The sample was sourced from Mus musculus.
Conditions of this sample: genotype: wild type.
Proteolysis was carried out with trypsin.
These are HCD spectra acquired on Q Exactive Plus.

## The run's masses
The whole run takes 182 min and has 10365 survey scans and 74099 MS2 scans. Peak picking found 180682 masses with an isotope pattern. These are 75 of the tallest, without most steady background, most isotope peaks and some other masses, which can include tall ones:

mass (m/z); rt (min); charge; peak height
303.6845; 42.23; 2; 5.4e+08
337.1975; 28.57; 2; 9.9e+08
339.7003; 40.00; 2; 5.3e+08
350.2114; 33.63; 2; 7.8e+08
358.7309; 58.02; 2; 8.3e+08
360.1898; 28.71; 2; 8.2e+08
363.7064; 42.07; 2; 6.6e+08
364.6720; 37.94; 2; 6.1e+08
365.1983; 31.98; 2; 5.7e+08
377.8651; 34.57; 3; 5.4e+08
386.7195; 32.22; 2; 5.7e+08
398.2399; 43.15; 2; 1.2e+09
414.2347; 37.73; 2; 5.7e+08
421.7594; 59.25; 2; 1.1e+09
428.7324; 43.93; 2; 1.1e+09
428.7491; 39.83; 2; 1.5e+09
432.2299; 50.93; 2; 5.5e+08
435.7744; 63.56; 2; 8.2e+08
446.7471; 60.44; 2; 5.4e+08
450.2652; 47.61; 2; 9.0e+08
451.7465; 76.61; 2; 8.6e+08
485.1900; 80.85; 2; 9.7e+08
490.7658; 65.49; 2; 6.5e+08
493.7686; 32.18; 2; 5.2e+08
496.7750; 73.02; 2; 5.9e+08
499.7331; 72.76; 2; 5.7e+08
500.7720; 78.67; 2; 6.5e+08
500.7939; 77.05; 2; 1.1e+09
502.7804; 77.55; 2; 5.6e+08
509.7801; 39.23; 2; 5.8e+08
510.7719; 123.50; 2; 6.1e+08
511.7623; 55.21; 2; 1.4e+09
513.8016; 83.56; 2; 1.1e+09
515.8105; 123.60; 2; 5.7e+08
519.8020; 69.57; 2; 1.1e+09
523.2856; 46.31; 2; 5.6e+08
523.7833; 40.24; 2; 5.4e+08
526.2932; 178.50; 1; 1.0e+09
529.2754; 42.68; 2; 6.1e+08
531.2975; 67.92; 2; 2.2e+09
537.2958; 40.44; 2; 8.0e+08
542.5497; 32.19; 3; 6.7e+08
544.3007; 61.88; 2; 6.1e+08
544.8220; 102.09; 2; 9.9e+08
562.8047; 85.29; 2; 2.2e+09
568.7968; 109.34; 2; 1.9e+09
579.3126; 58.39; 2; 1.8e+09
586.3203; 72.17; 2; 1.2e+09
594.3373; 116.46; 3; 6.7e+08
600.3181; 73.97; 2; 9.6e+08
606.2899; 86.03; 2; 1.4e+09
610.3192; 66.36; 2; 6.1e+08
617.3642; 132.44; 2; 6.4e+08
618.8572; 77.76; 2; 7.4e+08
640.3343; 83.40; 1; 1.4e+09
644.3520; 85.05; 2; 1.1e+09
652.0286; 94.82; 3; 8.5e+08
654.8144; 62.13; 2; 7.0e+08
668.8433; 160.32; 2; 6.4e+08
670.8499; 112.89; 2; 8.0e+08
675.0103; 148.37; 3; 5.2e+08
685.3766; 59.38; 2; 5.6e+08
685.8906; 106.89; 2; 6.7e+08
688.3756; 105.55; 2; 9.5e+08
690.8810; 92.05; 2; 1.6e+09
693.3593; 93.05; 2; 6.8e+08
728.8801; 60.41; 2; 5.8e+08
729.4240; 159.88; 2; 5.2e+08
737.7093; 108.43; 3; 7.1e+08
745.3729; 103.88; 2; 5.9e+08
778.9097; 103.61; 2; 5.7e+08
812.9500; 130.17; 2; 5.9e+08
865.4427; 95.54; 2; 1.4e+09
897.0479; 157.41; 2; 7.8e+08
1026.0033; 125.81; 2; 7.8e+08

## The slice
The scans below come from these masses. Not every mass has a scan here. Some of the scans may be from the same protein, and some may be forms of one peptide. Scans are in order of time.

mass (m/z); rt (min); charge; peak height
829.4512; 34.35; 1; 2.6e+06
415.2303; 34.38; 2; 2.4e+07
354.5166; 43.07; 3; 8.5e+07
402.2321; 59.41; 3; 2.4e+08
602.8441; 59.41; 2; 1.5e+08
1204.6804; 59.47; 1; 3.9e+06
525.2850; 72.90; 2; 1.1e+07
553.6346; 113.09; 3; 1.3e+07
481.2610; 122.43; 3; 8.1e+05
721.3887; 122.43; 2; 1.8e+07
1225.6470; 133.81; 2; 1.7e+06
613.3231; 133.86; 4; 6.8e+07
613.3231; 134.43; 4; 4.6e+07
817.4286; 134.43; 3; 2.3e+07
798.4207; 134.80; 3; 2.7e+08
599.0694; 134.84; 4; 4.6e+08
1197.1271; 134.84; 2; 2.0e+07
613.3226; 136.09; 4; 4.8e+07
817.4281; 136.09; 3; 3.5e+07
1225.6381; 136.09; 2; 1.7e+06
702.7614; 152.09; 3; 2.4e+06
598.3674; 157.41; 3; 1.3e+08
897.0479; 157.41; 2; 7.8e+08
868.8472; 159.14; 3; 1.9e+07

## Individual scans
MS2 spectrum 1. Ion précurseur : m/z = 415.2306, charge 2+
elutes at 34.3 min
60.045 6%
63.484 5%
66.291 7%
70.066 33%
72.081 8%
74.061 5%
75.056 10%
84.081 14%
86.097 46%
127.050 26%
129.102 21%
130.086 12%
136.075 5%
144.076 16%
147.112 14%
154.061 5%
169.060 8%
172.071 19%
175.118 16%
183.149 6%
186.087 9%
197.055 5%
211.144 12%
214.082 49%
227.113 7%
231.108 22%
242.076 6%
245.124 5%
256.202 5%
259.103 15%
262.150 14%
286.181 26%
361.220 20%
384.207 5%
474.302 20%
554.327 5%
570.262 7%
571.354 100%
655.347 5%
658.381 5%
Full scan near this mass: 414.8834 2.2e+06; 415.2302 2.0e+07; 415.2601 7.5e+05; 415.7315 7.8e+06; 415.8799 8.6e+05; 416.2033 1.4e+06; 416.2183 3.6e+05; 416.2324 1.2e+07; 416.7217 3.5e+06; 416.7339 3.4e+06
Identified fragments: immonium S 60.045, immonium P 70.066, immonium V 72.081, immonium L/I 86.097, a1+ 144.076, b1+ 172.071, y1+ 175.118, int PL-CO 183.149, int PL 211.144, a2+ 231.108, b2-NH3+ 242.076, y2-NH3+ 245.124, b2+ 259.103, y2+ 262.150, y5++ 286.181, y3+ 361.220, y4+ 474.302, y5-NH3+ 554.327, y5+ 571.354, y6+ 658.381
Rank 1: (cam)-NSPLVSR
Confidence: high, 90%
From: Malate dehydrogenase, mitochondrial (Mdh2, P08249)

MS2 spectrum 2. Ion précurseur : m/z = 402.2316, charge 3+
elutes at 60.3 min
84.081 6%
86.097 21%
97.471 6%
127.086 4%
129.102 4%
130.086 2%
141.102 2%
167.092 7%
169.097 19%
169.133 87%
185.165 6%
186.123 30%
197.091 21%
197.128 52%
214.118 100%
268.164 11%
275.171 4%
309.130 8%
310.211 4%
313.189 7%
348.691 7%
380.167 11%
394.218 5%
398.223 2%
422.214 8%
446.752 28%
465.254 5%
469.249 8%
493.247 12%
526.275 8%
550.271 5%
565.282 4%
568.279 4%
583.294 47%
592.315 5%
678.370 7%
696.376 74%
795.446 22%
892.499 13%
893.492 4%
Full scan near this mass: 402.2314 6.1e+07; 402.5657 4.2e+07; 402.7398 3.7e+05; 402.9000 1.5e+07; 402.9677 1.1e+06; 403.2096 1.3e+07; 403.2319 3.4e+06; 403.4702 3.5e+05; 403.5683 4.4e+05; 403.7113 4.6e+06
Identified fragments: immonium K-NH3 84.081, immonium L/I 86.097, y1-H2O+ 129.102, y1-NH3+ 130.086, int VP-CO 169.133, a2+ 186.123, b2-NH3+ 197.091, int VP 197.128, b2+ 214.118, y3+ 275.171, int GGH(cam) 309.130, int PVI 310.211, b3+ 313.189, y7++ 348.691, int GGH(cam)A 380.167, y8++ 398.223, int IGGH(cam) 422.214, y9++ 446.752, y4+ 469.249, y5+ 526.275, y6+ 583.294, y7+ 696.376, y8+ 795.446, y9+ 892.499
Rank 1: VNVPVIGGH(cam)AGK
Confidence: high, 90%
From: Malate dehydrogenase, mitochondrial (Mdh2, P08249)

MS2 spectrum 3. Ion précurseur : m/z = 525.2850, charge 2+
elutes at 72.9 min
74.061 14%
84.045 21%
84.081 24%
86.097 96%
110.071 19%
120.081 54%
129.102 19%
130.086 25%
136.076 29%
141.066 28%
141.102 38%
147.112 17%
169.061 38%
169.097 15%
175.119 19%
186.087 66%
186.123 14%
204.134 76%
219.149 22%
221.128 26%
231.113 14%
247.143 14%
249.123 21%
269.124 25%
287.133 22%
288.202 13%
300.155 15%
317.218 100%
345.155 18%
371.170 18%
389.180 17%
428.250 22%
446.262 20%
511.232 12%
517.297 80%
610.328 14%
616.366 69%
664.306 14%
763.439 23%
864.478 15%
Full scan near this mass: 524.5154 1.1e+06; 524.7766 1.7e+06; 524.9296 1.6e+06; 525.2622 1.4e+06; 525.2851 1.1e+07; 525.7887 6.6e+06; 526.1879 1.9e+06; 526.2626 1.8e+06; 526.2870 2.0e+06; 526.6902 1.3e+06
Identified fragments: immonium T 74.061, immonium E-H2O 84.045, immonium L/I 86.097, immonium F 120.081, b2-NH3+ 169.061, b2+ 186.087, y1-H2O+ 186.123, y1+ 204.134, int FV-CO 219.149, int TF-CO 221.128, int TF-H2O 231.113, int FV 247.143, int TF 249.123, b3-H2O+ 269.124, b3+ 287.133, int VAE 300.155, y2+ 317.218, y3-H2O+ 428.250, y3+ 446.262, y4+ 517.297, y5+ 616.366, y6+ 763.439, y7+ 864.478
Rank 1: ANTFVAELK(cam)
Confidence: low, 45%
Alternative assignments: ANTFVAE(cam)LK (very low, 15%)
The peaks do not settle the modification site.
From: Malate dehydrogenase, mitochondrial (Mdh2, P08249), if the peptide is right

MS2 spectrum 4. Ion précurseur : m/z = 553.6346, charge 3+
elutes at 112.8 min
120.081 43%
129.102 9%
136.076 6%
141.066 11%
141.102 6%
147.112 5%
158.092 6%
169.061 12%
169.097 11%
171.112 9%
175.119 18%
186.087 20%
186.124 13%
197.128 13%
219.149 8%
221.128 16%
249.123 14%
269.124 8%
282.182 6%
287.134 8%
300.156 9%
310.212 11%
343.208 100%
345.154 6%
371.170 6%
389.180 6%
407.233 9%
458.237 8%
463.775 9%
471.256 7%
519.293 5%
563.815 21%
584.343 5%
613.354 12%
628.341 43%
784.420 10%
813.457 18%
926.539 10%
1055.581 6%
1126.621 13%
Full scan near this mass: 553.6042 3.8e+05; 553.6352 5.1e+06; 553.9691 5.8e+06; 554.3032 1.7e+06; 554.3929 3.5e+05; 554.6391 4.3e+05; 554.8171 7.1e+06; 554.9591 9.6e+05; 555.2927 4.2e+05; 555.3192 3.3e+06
Identified fragments: immonium F 120.081, int PA-CO 141.102, a2+ 158.092, b2-NH3+ 169.061, int PA 169.097, int VA 171.112, y1+ 175.119, b2+ 186.087, int TF-CO 221.128, int TF 249.123, b3-H2O+ 269.124, b3+ 287.134, int VAE 300.156, y3+ 343.208, y7++ 407.233, y4+ 458.237, y8++ 463.775, int K(cam)GLD 471.256, y9-H2O++ 519.293, y10++ 563.815, y11++ 613.354, y6+ 628.341, y7+ 813.457, y8+ 926.539, y9+ 1055.581, y10+ 1126.621
Rank 1: ANTFVAELK(cam)GLDPAR
Confidence: moderate, 75%
From: Malate dehydrogenase, mitochondrial (Mdh2, P08249), if the peptide is right

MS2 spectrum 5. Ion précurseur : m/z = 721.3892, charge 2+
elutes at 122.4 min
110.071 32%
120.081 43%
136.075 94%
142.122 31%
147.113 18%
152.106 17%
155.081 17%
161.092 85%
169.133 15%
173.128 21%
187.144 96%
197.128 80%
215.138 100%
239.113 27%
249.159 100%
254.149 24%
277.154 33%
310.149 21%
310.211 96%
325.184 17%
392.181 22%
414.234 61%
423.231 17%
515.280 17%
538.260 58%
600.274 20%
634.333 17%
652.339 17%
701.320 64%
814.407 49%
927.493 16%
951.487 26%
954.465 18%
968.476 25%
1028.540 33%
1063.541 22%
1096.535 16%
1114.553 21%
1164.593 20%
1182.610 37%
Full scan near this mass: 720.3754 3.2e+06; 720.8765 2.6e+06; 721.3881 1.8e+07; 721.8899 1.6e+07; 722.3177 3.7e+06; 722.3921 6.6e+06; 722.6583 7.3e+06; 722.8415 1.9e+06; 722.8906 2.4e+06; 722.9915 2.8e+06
Identified fragments: immonium H 110.071, immonium Y 136.075, int PG 155.081, y2+ 161.092, a2+ 187.144, b2-H2O+ 197.128, b2+ 215.138, int HT 239.113, int LY-CO 249.159, int PGV 254.149, int LY 277.154, int AHT 310.149, b3-H2O+ 310.211, int PGVA 325.184, int LYD 392.181, y5+ 414.234, int IAHT 423.231, y6+ 515.280, y7-H2O+ 634.333, y7+ 652.339, b8+ 927.493, y10+ 951.487, b9+ 1028.540, y11-H2O+ 1096.535, y11+ 1114.553, b11-H2O+ 1164.593, b11+ 1182.610
Rank 1: LTLYDIAHTPGVAA
Confidence: very high, 99%
From: Malate dehydrogenase, mitochondrial (Mdh2, P08249)

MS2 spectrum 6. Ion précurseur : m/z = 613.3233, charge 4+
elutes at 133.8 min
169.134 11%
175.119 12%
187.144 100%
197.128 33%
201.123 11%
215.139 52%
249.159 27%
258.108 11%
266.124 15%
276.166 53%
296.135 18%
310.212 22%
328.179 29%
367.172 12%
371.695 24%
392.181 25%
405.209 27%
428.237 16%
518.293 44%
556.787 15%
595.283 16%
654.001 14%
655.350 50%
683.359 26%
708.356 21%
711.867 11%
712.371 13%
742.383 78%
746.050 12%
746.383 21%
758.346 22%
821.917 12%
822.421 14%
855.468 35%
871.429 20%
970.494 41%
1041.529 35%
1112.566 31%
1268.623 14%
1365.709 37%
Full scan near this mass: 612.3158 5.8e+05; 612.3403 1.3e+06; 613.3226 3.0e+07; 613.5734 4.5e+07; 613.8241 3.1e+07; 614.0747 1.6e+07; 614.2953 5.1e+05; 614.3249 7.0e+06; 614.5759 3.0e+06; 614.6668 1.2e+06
Identified fragments: y1+ 175.119, a2+ 187.144, b2-H2O+ 197.128, int LS 201.123, b2+ 215.139, int AAD 258.108, int AH(cam) 266.124, y2+ 276.166, int H(cam)T 296.135, b3-H2O+ 310.212, y5++ 328.179, int AH(cam)T 367.172, y6++ 371.695, int LYD 392.181, y3+ 405.209, y7++ 428.237, y4+ 518.293, y10++ 556.787, y18+++ 654.001, y5+ 655.350, y13++ 683.359, y19+++ 708.356, y6+ 742.383, y20+++ 746.050, y20+++ 13C 746.383, y15-H2O++ 821.917, y15-H2O++ 13C 822.421, y7+ 855.468, y8+ 970.494, y9+ 1041.529, y10+ 1112.566, y13+ 1365.709
Rank 1: LTLYDIAH(cam)TPGVAADLSHIETR
Confidence: low, 60%
Alternative assignments: LTLYD(cam)IAHTPGVAADLSHIETR (very low, 5%)
The peaks do not settle the modification site.
From: Malate dehydrogenase, mitochondrial (Mdh2, P08249), if the peptide is right

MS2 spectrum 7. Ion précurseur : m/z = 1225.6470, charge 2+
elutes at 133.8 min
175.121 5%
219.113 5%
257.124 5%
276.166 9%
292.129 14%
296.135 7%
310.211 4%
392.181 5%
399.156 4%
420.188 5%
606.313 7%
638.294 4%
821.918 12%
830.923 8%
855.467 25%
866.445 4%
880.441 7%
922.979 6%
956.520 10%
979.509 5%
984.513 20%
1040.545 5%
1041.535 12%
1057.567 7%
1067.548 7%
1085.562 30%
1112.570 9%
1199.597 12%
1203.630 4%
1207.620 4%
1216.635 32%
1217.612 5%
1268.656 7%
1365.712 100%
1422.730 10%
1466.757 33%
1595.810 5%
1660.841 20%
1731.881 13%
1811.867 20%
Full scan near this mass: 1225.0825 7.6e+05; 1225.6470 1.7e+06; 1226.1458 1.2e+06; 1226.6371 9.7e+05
Identified fragments: y1+ 175.121, y2+ 276.166, int H(cam)T 296.135, b3-H2O+ 310.211, int LYD 392.181, b5+ 606.313, y15-H2O++ 821.918, y15++ 830.923, y7+ 855.467, y16++ 866.445, y17++ 922.979, a8+ 956.520, b8+ 984.513, y9+ 1041.535, a9+ 1057.567, b9-H2O+ 1067.548, b9+ 1085.562, y10+ 1112.570, prec-H2O++ 1216.635, y12+ 1268.656, y13+ 1365.712, y14+ 1466.757, b15+ 1595.810, y15+ 1660.841, y16+ 1731.881
Rank 1: LTLYDIAH(cam)TPGVAADLSHIETR
Confidence: high, 90%
From: Malate dehydrogenase, mitochondrial (Mdh2, P08249)

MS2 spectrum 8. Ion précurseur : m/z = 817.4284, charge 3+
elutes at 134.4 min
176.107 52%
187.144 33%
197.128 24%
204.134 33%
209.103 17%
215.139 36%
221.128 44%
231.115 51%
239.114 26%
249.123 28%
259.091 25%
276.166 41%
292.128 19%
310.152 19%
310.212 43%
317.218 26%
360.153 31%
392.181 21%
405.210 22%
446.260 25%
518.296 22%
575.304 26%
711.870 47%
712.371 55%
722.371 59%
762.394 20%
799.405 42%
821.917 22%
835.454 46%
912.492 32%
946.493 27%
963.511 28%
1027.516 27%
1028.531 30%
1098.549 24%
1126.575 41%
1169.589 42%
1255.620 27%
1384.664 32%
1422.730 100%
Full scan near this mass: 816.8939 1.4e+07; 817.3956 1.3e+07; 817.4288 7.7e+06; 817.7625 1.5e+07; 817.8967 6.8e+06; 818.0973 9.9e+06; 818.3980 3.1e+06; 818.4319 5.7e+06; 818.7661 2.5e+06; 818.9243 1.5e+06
Relative to scan 5, the neutral mass is about 1008.50 Da heavier. Recurring here: scan 5's b2+ and b9+. Moved by the same mass: that scan's y2+ to 1169.589 (y10+ here), y5+ to 1422.730 (y13+ here).
Identified fragments: a2+ 187.144, b2-H2O+ 197.128, int AH 209.103, b2+ 215.139, int HT 239.114, y2+ 276.166, int AHT 310.152, b3-H2O+ 310.212, int LYD 392.181, y3+ 405.210, y4+ 518.296, y13++ 711.870, y5+ 712.371, y14++ 762.394, y6+ 799.405, y15-H2O++ 821.917, y7+ 912.492, y8+ 1027.516, b9+ 1028.531, y9+ 1098.549, y10+ 1169.589, y13+ 1422.730
Rank 1: LTLYDIAHTPGVAADLSH(cam)IETR
Confidence: moderate, 75%
From: Malate dehydrogenase, mitochondrial (Mdh2, P08249), if the peptide is right

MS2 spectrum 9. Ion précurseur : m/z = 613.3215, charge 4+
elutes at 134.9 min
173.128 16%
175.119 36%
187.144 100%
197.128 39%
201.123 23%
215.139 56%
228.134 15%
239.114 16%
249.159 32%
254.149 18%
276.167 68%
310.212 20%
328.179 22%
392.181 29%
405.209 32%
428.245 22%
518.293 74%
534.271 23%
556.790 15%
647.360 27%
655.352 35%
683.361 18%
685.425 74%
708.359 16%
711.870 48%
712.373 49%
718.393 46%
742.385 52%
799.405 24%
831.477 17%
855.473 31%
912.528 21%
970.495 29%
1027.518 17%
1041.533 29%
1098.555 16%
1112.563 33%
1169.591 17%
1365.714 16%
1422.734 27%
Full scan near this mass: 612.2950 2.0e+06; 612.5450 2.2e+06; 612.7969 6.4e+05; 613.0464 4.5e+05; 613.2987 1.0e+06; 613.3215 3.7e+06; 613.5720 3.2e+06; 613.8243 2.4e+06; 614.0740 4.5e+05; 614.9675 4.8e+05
Same neutral mass as scan 7, at another charge. Recurring here: scan 7's y1+, y2+, y7+, y9+, y10+ and y13+.
Identified fragments: int LS-CO 173.128, y1+ 175.119, a2+ 187.144, b2-H2O+ 197.128, int LS 201.123, b2+ 215.139, int GVA 228.134, int PGV 254.149, y2+ 276.167, b3-H2O+ 310.212, y5++ 328.179, int LYD 392.181, y3+ 405.209, y4+ 518.293, y10++ 556.790, y5+ 655.352, y13++ 683.361, y19+++ 708.359, y6+ 742.385, y7+ 855.473, y8+ 970.495, y9+ 1041.533, y10+ 1112.563, y13+ 1365.714
Rank 1: LTLYDIAH(cam)TPGVAADLSHIETR
Confidence: moderate, 65%
Alternative assignments: LTLYD(cam)IAHTPGVAADLSHIETR (very low, 5%)
The peaks do not settle the modification site.
From: Malate dehydrogenase, mitochondrial (Mdh2, P08249), if the peptide is right

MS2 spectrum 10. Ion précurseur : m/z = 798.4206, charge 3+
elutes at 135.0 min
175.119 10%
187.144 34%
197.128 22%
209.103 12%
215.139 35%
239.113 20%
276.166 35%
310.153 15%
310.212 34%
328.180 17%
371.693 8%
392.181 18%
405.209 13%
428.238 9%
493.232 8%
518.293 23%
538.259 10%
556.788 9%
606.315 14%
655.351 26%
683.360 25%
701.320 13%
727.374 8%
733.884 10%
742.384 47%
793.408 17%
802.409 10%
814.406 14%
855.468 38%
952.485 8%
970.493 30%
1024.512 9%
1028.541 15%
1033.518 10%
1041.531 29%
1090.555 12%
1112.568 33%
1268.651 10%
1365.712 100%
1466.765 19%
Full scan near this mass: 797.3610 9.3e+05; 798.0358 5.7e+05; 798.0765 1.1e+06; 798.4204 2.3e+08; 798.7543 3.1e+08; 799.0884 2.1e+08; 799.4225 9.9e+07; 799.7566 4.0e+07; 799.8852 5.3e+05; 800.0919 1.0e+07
Relative to scan 7, this peptide measures about 57.04 Da lighter. Shared peaks include that scan's y1+, y2+, y7+, y9+, y10+, y12+, y13+ and y14+. Moved by the same mass, divided by the ion's charge: that scan's b9+ to 1028.541, y15++ to 802.409.
Identified fragments: y1+ 175.119, a2+ 187.144, b2-H2O+ 197.128, int AH 209.103, b2+ 215.139, int HT 239.113, y2+ 276.166, int AHT 310.153, b3-H2O+ 310.212, y5++ 328.180, y6++ 371.693, int LYD 392.181, y3+ 405.209, y7++ 428.238, int TLYD 493.232, y4+ 518.293, y10++ 556.788, b5+ 606.315, y5+ 655.351, y13++ 683.360, y14++ 733.884, y6+ 742.384, y15-H2O++ 793.408, y15++ 802.409, y7+ 855.468, y8-H2O+ 952.485, y8+ 970.493, y9-NH3+ 1024.512, b9+ 1028.541, y19++ 1033.518, y9+ 1041.531, y10+ 1112.568, y12+ 1268.651, y13+ 1365.712, y14+ 1466.765
Rank 1: LTLYDIAHTPGVAADLSHIETR
Confidence: very high, 99%
From: Malate dehydrogenase, mitochondrial (Mdh2, P08249)

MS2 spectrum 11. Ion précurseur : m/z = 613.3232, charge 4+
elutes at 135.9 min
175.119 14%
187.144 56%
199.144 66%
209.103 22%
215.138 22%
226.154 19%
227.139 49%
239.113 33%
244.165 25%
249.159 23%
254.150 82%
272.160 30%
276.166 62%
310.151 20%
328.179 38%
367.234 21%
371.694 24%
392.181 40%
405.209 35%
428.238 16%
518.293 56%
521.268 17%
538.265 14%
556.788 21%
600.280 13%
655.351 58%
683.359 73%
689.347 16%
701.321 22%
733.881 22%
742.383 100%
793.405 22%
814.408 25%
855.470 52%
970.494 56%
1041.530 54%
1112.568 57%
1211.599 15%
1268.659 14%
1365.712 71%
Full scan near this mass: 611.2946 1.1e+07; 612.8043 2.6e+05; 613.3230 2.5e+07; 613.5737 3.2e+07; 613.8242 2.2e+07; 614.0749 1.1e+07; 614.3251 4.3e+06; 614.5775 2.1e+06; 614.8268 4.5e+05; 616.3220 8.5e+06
The same neutral mass as scan 7, at another charge, but 2 min later. A modification may sit on another residue here, which would move the fragments between the two sites. Recurring here: that scan's y1+, y2+, y7+, y9+, y10+, y12+ and y13+.
Identified fragments: y1+ 175.119, int TL-CO 187.144, int AH 209.103, int TL 215.138, int HT 239.113, a2+ 244.165, b2-H2O+ 254.150, b2+ 272.160, y2+ 276.166, int AHT 310.151, y5++ 328.179, b3-H2O+ 367.234, y6++ 371.694, int LYD 392.181, y3+ 405.209, y7++ 428.238, y4+ 518.293, y9++ 521.268, y10++ 556.788, y5+ 655.351, y13++ 683.359, y19+++ 689.347, y14++ 733.881, y6+ 742.383, y15-H2O++ 793.405, y7+ 855.470, y8+ 970.494, y9+ 1041.530, y10+ 1112.568, y12+ 1268.659, y13+ 1365.712
Rank 1: (cam)-LTLYDIAHTPGVAADLSHIETR
Confidence: moderate, 70%
From: Malate dehydrogenase, mitochondrial (Mdh2, P08249), if the peptide is right

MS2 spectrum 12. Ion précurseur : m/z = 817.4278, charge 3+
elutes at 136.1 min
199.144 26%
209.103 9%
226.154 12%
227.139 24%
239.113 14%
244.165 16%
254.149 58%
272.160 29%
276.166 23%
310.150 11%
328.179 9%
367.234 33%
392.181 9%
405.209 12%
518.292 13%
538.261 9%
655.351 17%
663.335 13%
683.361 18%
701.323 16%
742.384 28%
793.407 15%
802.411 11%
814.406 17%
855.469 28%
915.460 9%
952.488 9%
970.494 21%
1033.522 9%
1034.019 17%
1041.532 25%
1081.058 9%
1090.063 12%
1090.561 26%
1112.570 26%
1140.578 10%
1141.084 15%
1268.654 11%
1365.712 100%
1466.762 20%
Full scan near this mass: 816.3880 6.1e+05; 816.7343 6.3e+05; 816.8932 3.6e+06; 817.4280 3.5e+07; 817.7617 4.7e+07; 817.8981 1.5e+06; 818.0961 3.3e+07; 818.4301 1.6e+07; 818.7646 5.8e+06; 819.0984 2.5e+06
The same neutral mass as scan 7, in a different charge state, but 2 min later. A modification may sit on another residue here, which would move the fragments between the two sites. The peaks in common include scan 7's y2+, y7+, y9+, y10+, y12+, y13+ and y14+.
Identified fragments: int AH 209.103, int HT 239.113, a2+ 244.165, b2-H2O+ 254.149, b2+ 272.160, y2+ 276.166, int AHT 310.150, y5++ 328.179, b3-H2O+ 367.234, int LYD 392.181, y3+ 405.209, y4+ 518.292, y5+ 655.351, b5+ 663.335, y13++ 683.361, y6+ 742.384, y15-H2O++ 793.407, y15++ 802.411, y7+ 855.469, y8-H2O+ 952.488, y8+ 970.494, y19++ 1033.522, y19++ 13C 1034.019, y9+ 1041.532, y20-H2O++ 1081.058, y20++ 1090.063, y20++ 13C 1090.561, y10+ 1112.570, y21++ 1140.578, y21++ 13C 1141.084, y12+ 1268.654, y13+ 1365.712, y14+ 1466.762
Rank 1: (cam)-LTLYDIAHTPGVAADLSHIETR
Confidence: high, 90%
From: Malate dehydrogenase, mitochondrial (Mdh2, P08249)

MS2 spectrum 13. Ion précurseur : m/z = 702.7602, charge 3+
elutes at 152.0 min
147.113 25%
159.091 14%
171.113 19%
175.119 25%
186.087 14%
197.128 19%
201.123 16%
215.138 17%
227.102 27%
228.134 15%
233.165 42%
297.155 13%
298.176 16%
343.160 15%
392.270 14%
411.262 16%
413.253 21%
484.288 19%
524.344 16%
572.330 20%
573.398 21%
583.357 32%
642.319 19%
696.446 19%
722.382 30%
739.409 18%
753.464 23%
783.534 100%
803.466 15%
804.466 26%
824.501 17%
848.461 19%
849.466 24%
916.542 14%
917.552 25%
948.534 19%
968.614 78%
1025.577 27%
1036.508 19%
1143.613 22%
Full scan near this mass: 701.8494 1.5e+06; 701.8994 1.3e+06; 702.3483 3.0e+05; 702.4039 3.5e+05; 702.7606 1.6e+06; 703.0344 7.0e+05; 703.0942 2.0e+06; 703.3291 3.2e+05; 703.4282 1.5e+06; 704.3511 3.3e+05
Identified fragments: y1+ 147.113, int VA 171.113, b2+ 186.087, int LS 201.123, int GGI 228.134, b3-NH3+ 297.155, int PLS 298.176, y7++ 392.270, int PLSL 411.262, b4+ 413.253, b5+ 484.288, int PLSLL 524.344, y5+ 573.398, b6+ 583.357, b7+ 696.446, b8+ 753.464, y7+ 783.534, b9+ 824.501, y9+ 968.614, b12+ 1025.577
Rank 1: NAKVAVLGASGGIGQPLSLLLK
Confidence: very high, 99%
From: Malate dehydrogenase, mitochondrial (Mdh2, P08249)

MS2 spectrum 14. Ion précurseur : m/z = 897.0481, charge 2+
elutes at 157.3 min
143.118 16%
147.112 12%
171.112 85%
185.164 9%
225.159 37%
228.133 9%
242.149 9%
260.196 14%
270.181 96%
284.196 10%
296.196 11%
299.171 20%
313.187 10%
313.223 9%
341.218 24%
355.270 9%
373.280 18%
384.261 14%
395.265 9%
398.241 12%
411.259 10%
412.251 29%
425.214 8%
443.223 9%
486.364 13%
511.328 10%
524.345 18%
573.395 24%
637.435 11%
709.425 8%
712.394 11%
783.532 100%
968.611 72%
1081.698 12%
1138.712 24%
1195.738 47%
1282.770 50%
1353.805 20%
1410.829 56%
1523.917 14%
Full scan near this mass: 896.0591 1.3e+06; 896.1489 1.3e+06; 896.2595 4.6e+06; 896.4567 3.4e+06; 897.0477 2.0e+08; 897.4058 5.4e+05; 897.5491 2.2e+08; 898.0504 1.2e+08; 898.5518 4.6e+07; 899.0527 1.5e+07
Against scan 13, the neutral mass is about 313.18 Da lighter. The peaks in common include that scan's y1+, y5+, y7+ and y9+. Moved by the same mass: scan 13's b5+ to 171.112 (b2+ here), b6+ to 270.181 (b3+ here), b12+ to 712.394 (b9+ here).
Identified fragments: a2+ 143.118, y1+ 147.112, b2+ 171.112, int GGI 228.133, int LGA 242.149, y2+ 260.196, b3+ 270.181, int AVL 284.196, int IGQ 299.171, int AVLG 341.218, y3-H2O+ 355.270, y3+ 373.280, int PLSL 411.259, y4+ 486.364, int PLSLL 524.345, y5+ 573.395, b9+ 712.394, y7+ 783.532, y9+ 968.611, y10+ 1081.698, y11+ 1138.712, y12+ 1195.738, y13+ 1282.770, y14+ 1353.805, y15+ 1410.829, y16+ 1523.917
Rank 1: VAVLGASGGIGQPLSLLLK
Confidence: very high, 99%
From: Malate dehydrogenase, mitochondrial (Mdh2, P08249)

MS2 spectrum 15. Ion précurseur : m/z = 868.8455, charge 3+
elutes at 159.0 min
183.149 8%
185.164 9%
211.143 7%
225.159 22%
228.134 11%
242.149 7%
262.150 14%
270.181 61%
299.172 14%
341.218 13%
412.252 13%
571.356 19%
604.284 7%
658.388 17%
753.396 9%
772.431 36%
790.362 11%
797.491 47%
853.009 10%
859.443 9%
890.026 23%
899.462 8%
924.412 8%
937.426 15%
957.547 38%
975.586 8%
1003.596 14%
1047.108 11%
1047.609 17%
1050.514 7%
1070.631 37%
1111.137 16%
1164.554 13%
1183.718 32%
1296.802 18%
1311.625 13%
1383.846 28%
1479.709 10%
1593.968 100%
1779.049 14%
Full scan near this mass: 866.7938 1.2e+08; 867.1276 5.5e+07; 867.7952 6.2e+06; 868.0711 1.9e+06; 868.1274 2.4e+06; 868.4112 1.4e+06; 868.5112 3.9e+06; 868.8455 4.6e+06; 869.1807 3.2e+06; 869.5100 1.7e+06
Identified fragments: int GGI 228.134, int LGA 242.149, y2+ 262.150, b3+ 270.181, int IGQ 299.172, int AVLG 341.218, y5+ 571.356, y6+ 658.388, y7+ 772.431, y15-H2O++ 853.009, y20++ 1047.609
Rank 1: VAVLGASGGIGQPLSLLLK(cm)NSPLVSR
Confidence: very low, 35%
From: Malate dehydrogenase, mitochondrial (Mdh2, P08249), if the peptide is right

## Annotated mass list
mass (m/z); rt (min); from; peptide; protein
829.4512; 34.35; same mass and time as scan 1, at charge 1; (cam)-NSPLVSR; Mdh2
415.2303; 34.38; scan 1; (cam)-NSPLVSR; Mdh2
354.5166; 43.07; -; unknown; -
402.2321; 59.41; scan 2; VNVPVIGGH(cam)AGK; Mdh2
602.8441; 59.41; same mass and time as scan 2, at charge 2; VNVPVIGGH(cam)AGK; Mdh2
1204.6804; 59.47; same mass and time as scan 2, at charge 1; VNVPVIGGH(cam)AGK; Mdh2
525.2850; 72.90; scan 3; ANTFVAELK(cam) (only a guess); Mdh2, if the peptide is right
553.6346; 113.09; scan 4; ANTFVAELK(cam)GLDPAR (uncertain); Mdh2, if the peptide is right
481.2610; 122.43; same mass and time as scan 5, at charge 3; LTLYDIAHTPGVAA; Mdh2
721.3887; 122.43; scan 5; LTLYDIAHTPGVAA; Mdh2
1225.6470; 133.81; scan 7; LTLYDIAH(cam)TPGVAADLSHIETR; Mdh2
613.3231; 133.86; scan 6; LTLYDIAH(cam)TPGVAADLSHIETR (uncertain); Mdh2, if the peptide is right
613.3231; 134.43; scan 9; LTLYDIAH(cam)TPGVAADLSHIETR (uncertain); Mdh2, if the peptide is right
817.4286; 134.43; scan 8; LTLYDIAHTPGVAADLSH(cam)IETR (uncertain); Mdh2, if the peptide is right
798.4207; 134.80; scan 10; LTLYDIAHTPGVAADLSHIETR; Mdh2
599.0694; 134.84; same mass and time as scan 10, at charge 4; LTLYDIAHTPGVAADLSHIETR; Mdh2
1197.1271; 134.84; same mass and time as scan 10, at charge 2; LTLYDIAHTPGVAADLSHIETR; Mdh2
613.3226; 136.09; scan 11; (cam)-LTLYDIAHTPGVAADLSHIETR (uncertain); Mdh2, if the peptide is right
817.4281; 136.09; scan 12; (cam)-LTLYDIAHTPGVAADLSHIETR; Mdh2
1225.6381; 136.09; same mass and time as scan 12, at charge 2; (cam)-LTLYDIAHTPGVAADLSHIETR; Mdh2
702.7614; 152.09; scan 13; NAKVAVLGASGGIGQPLSLLLK; Mdh2
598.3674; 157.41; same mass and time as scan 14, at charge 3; VAVLGASGGIGQPLSLLLK; Mdh2
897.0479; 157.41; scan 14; VAVLGASGGIGQPLSLLLK; Mdh2
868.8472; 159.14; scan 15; VAVLGASGGIGQPLSLLLK(cm)NSPLVSR (only a guess); Mdh2, if the peptide is right

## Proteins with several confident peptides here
- Scans 1, 2, 5, 7, 10, 12, 13 and 14: 6 peptides of Malate dehydrogenase, mitochondrial (Mdh2, P08249). These scans cover residues 24-74 and 192-203 of its 338 residues. Scans 3, 4, 6, 8, 9, 11 and 15 may belong here too.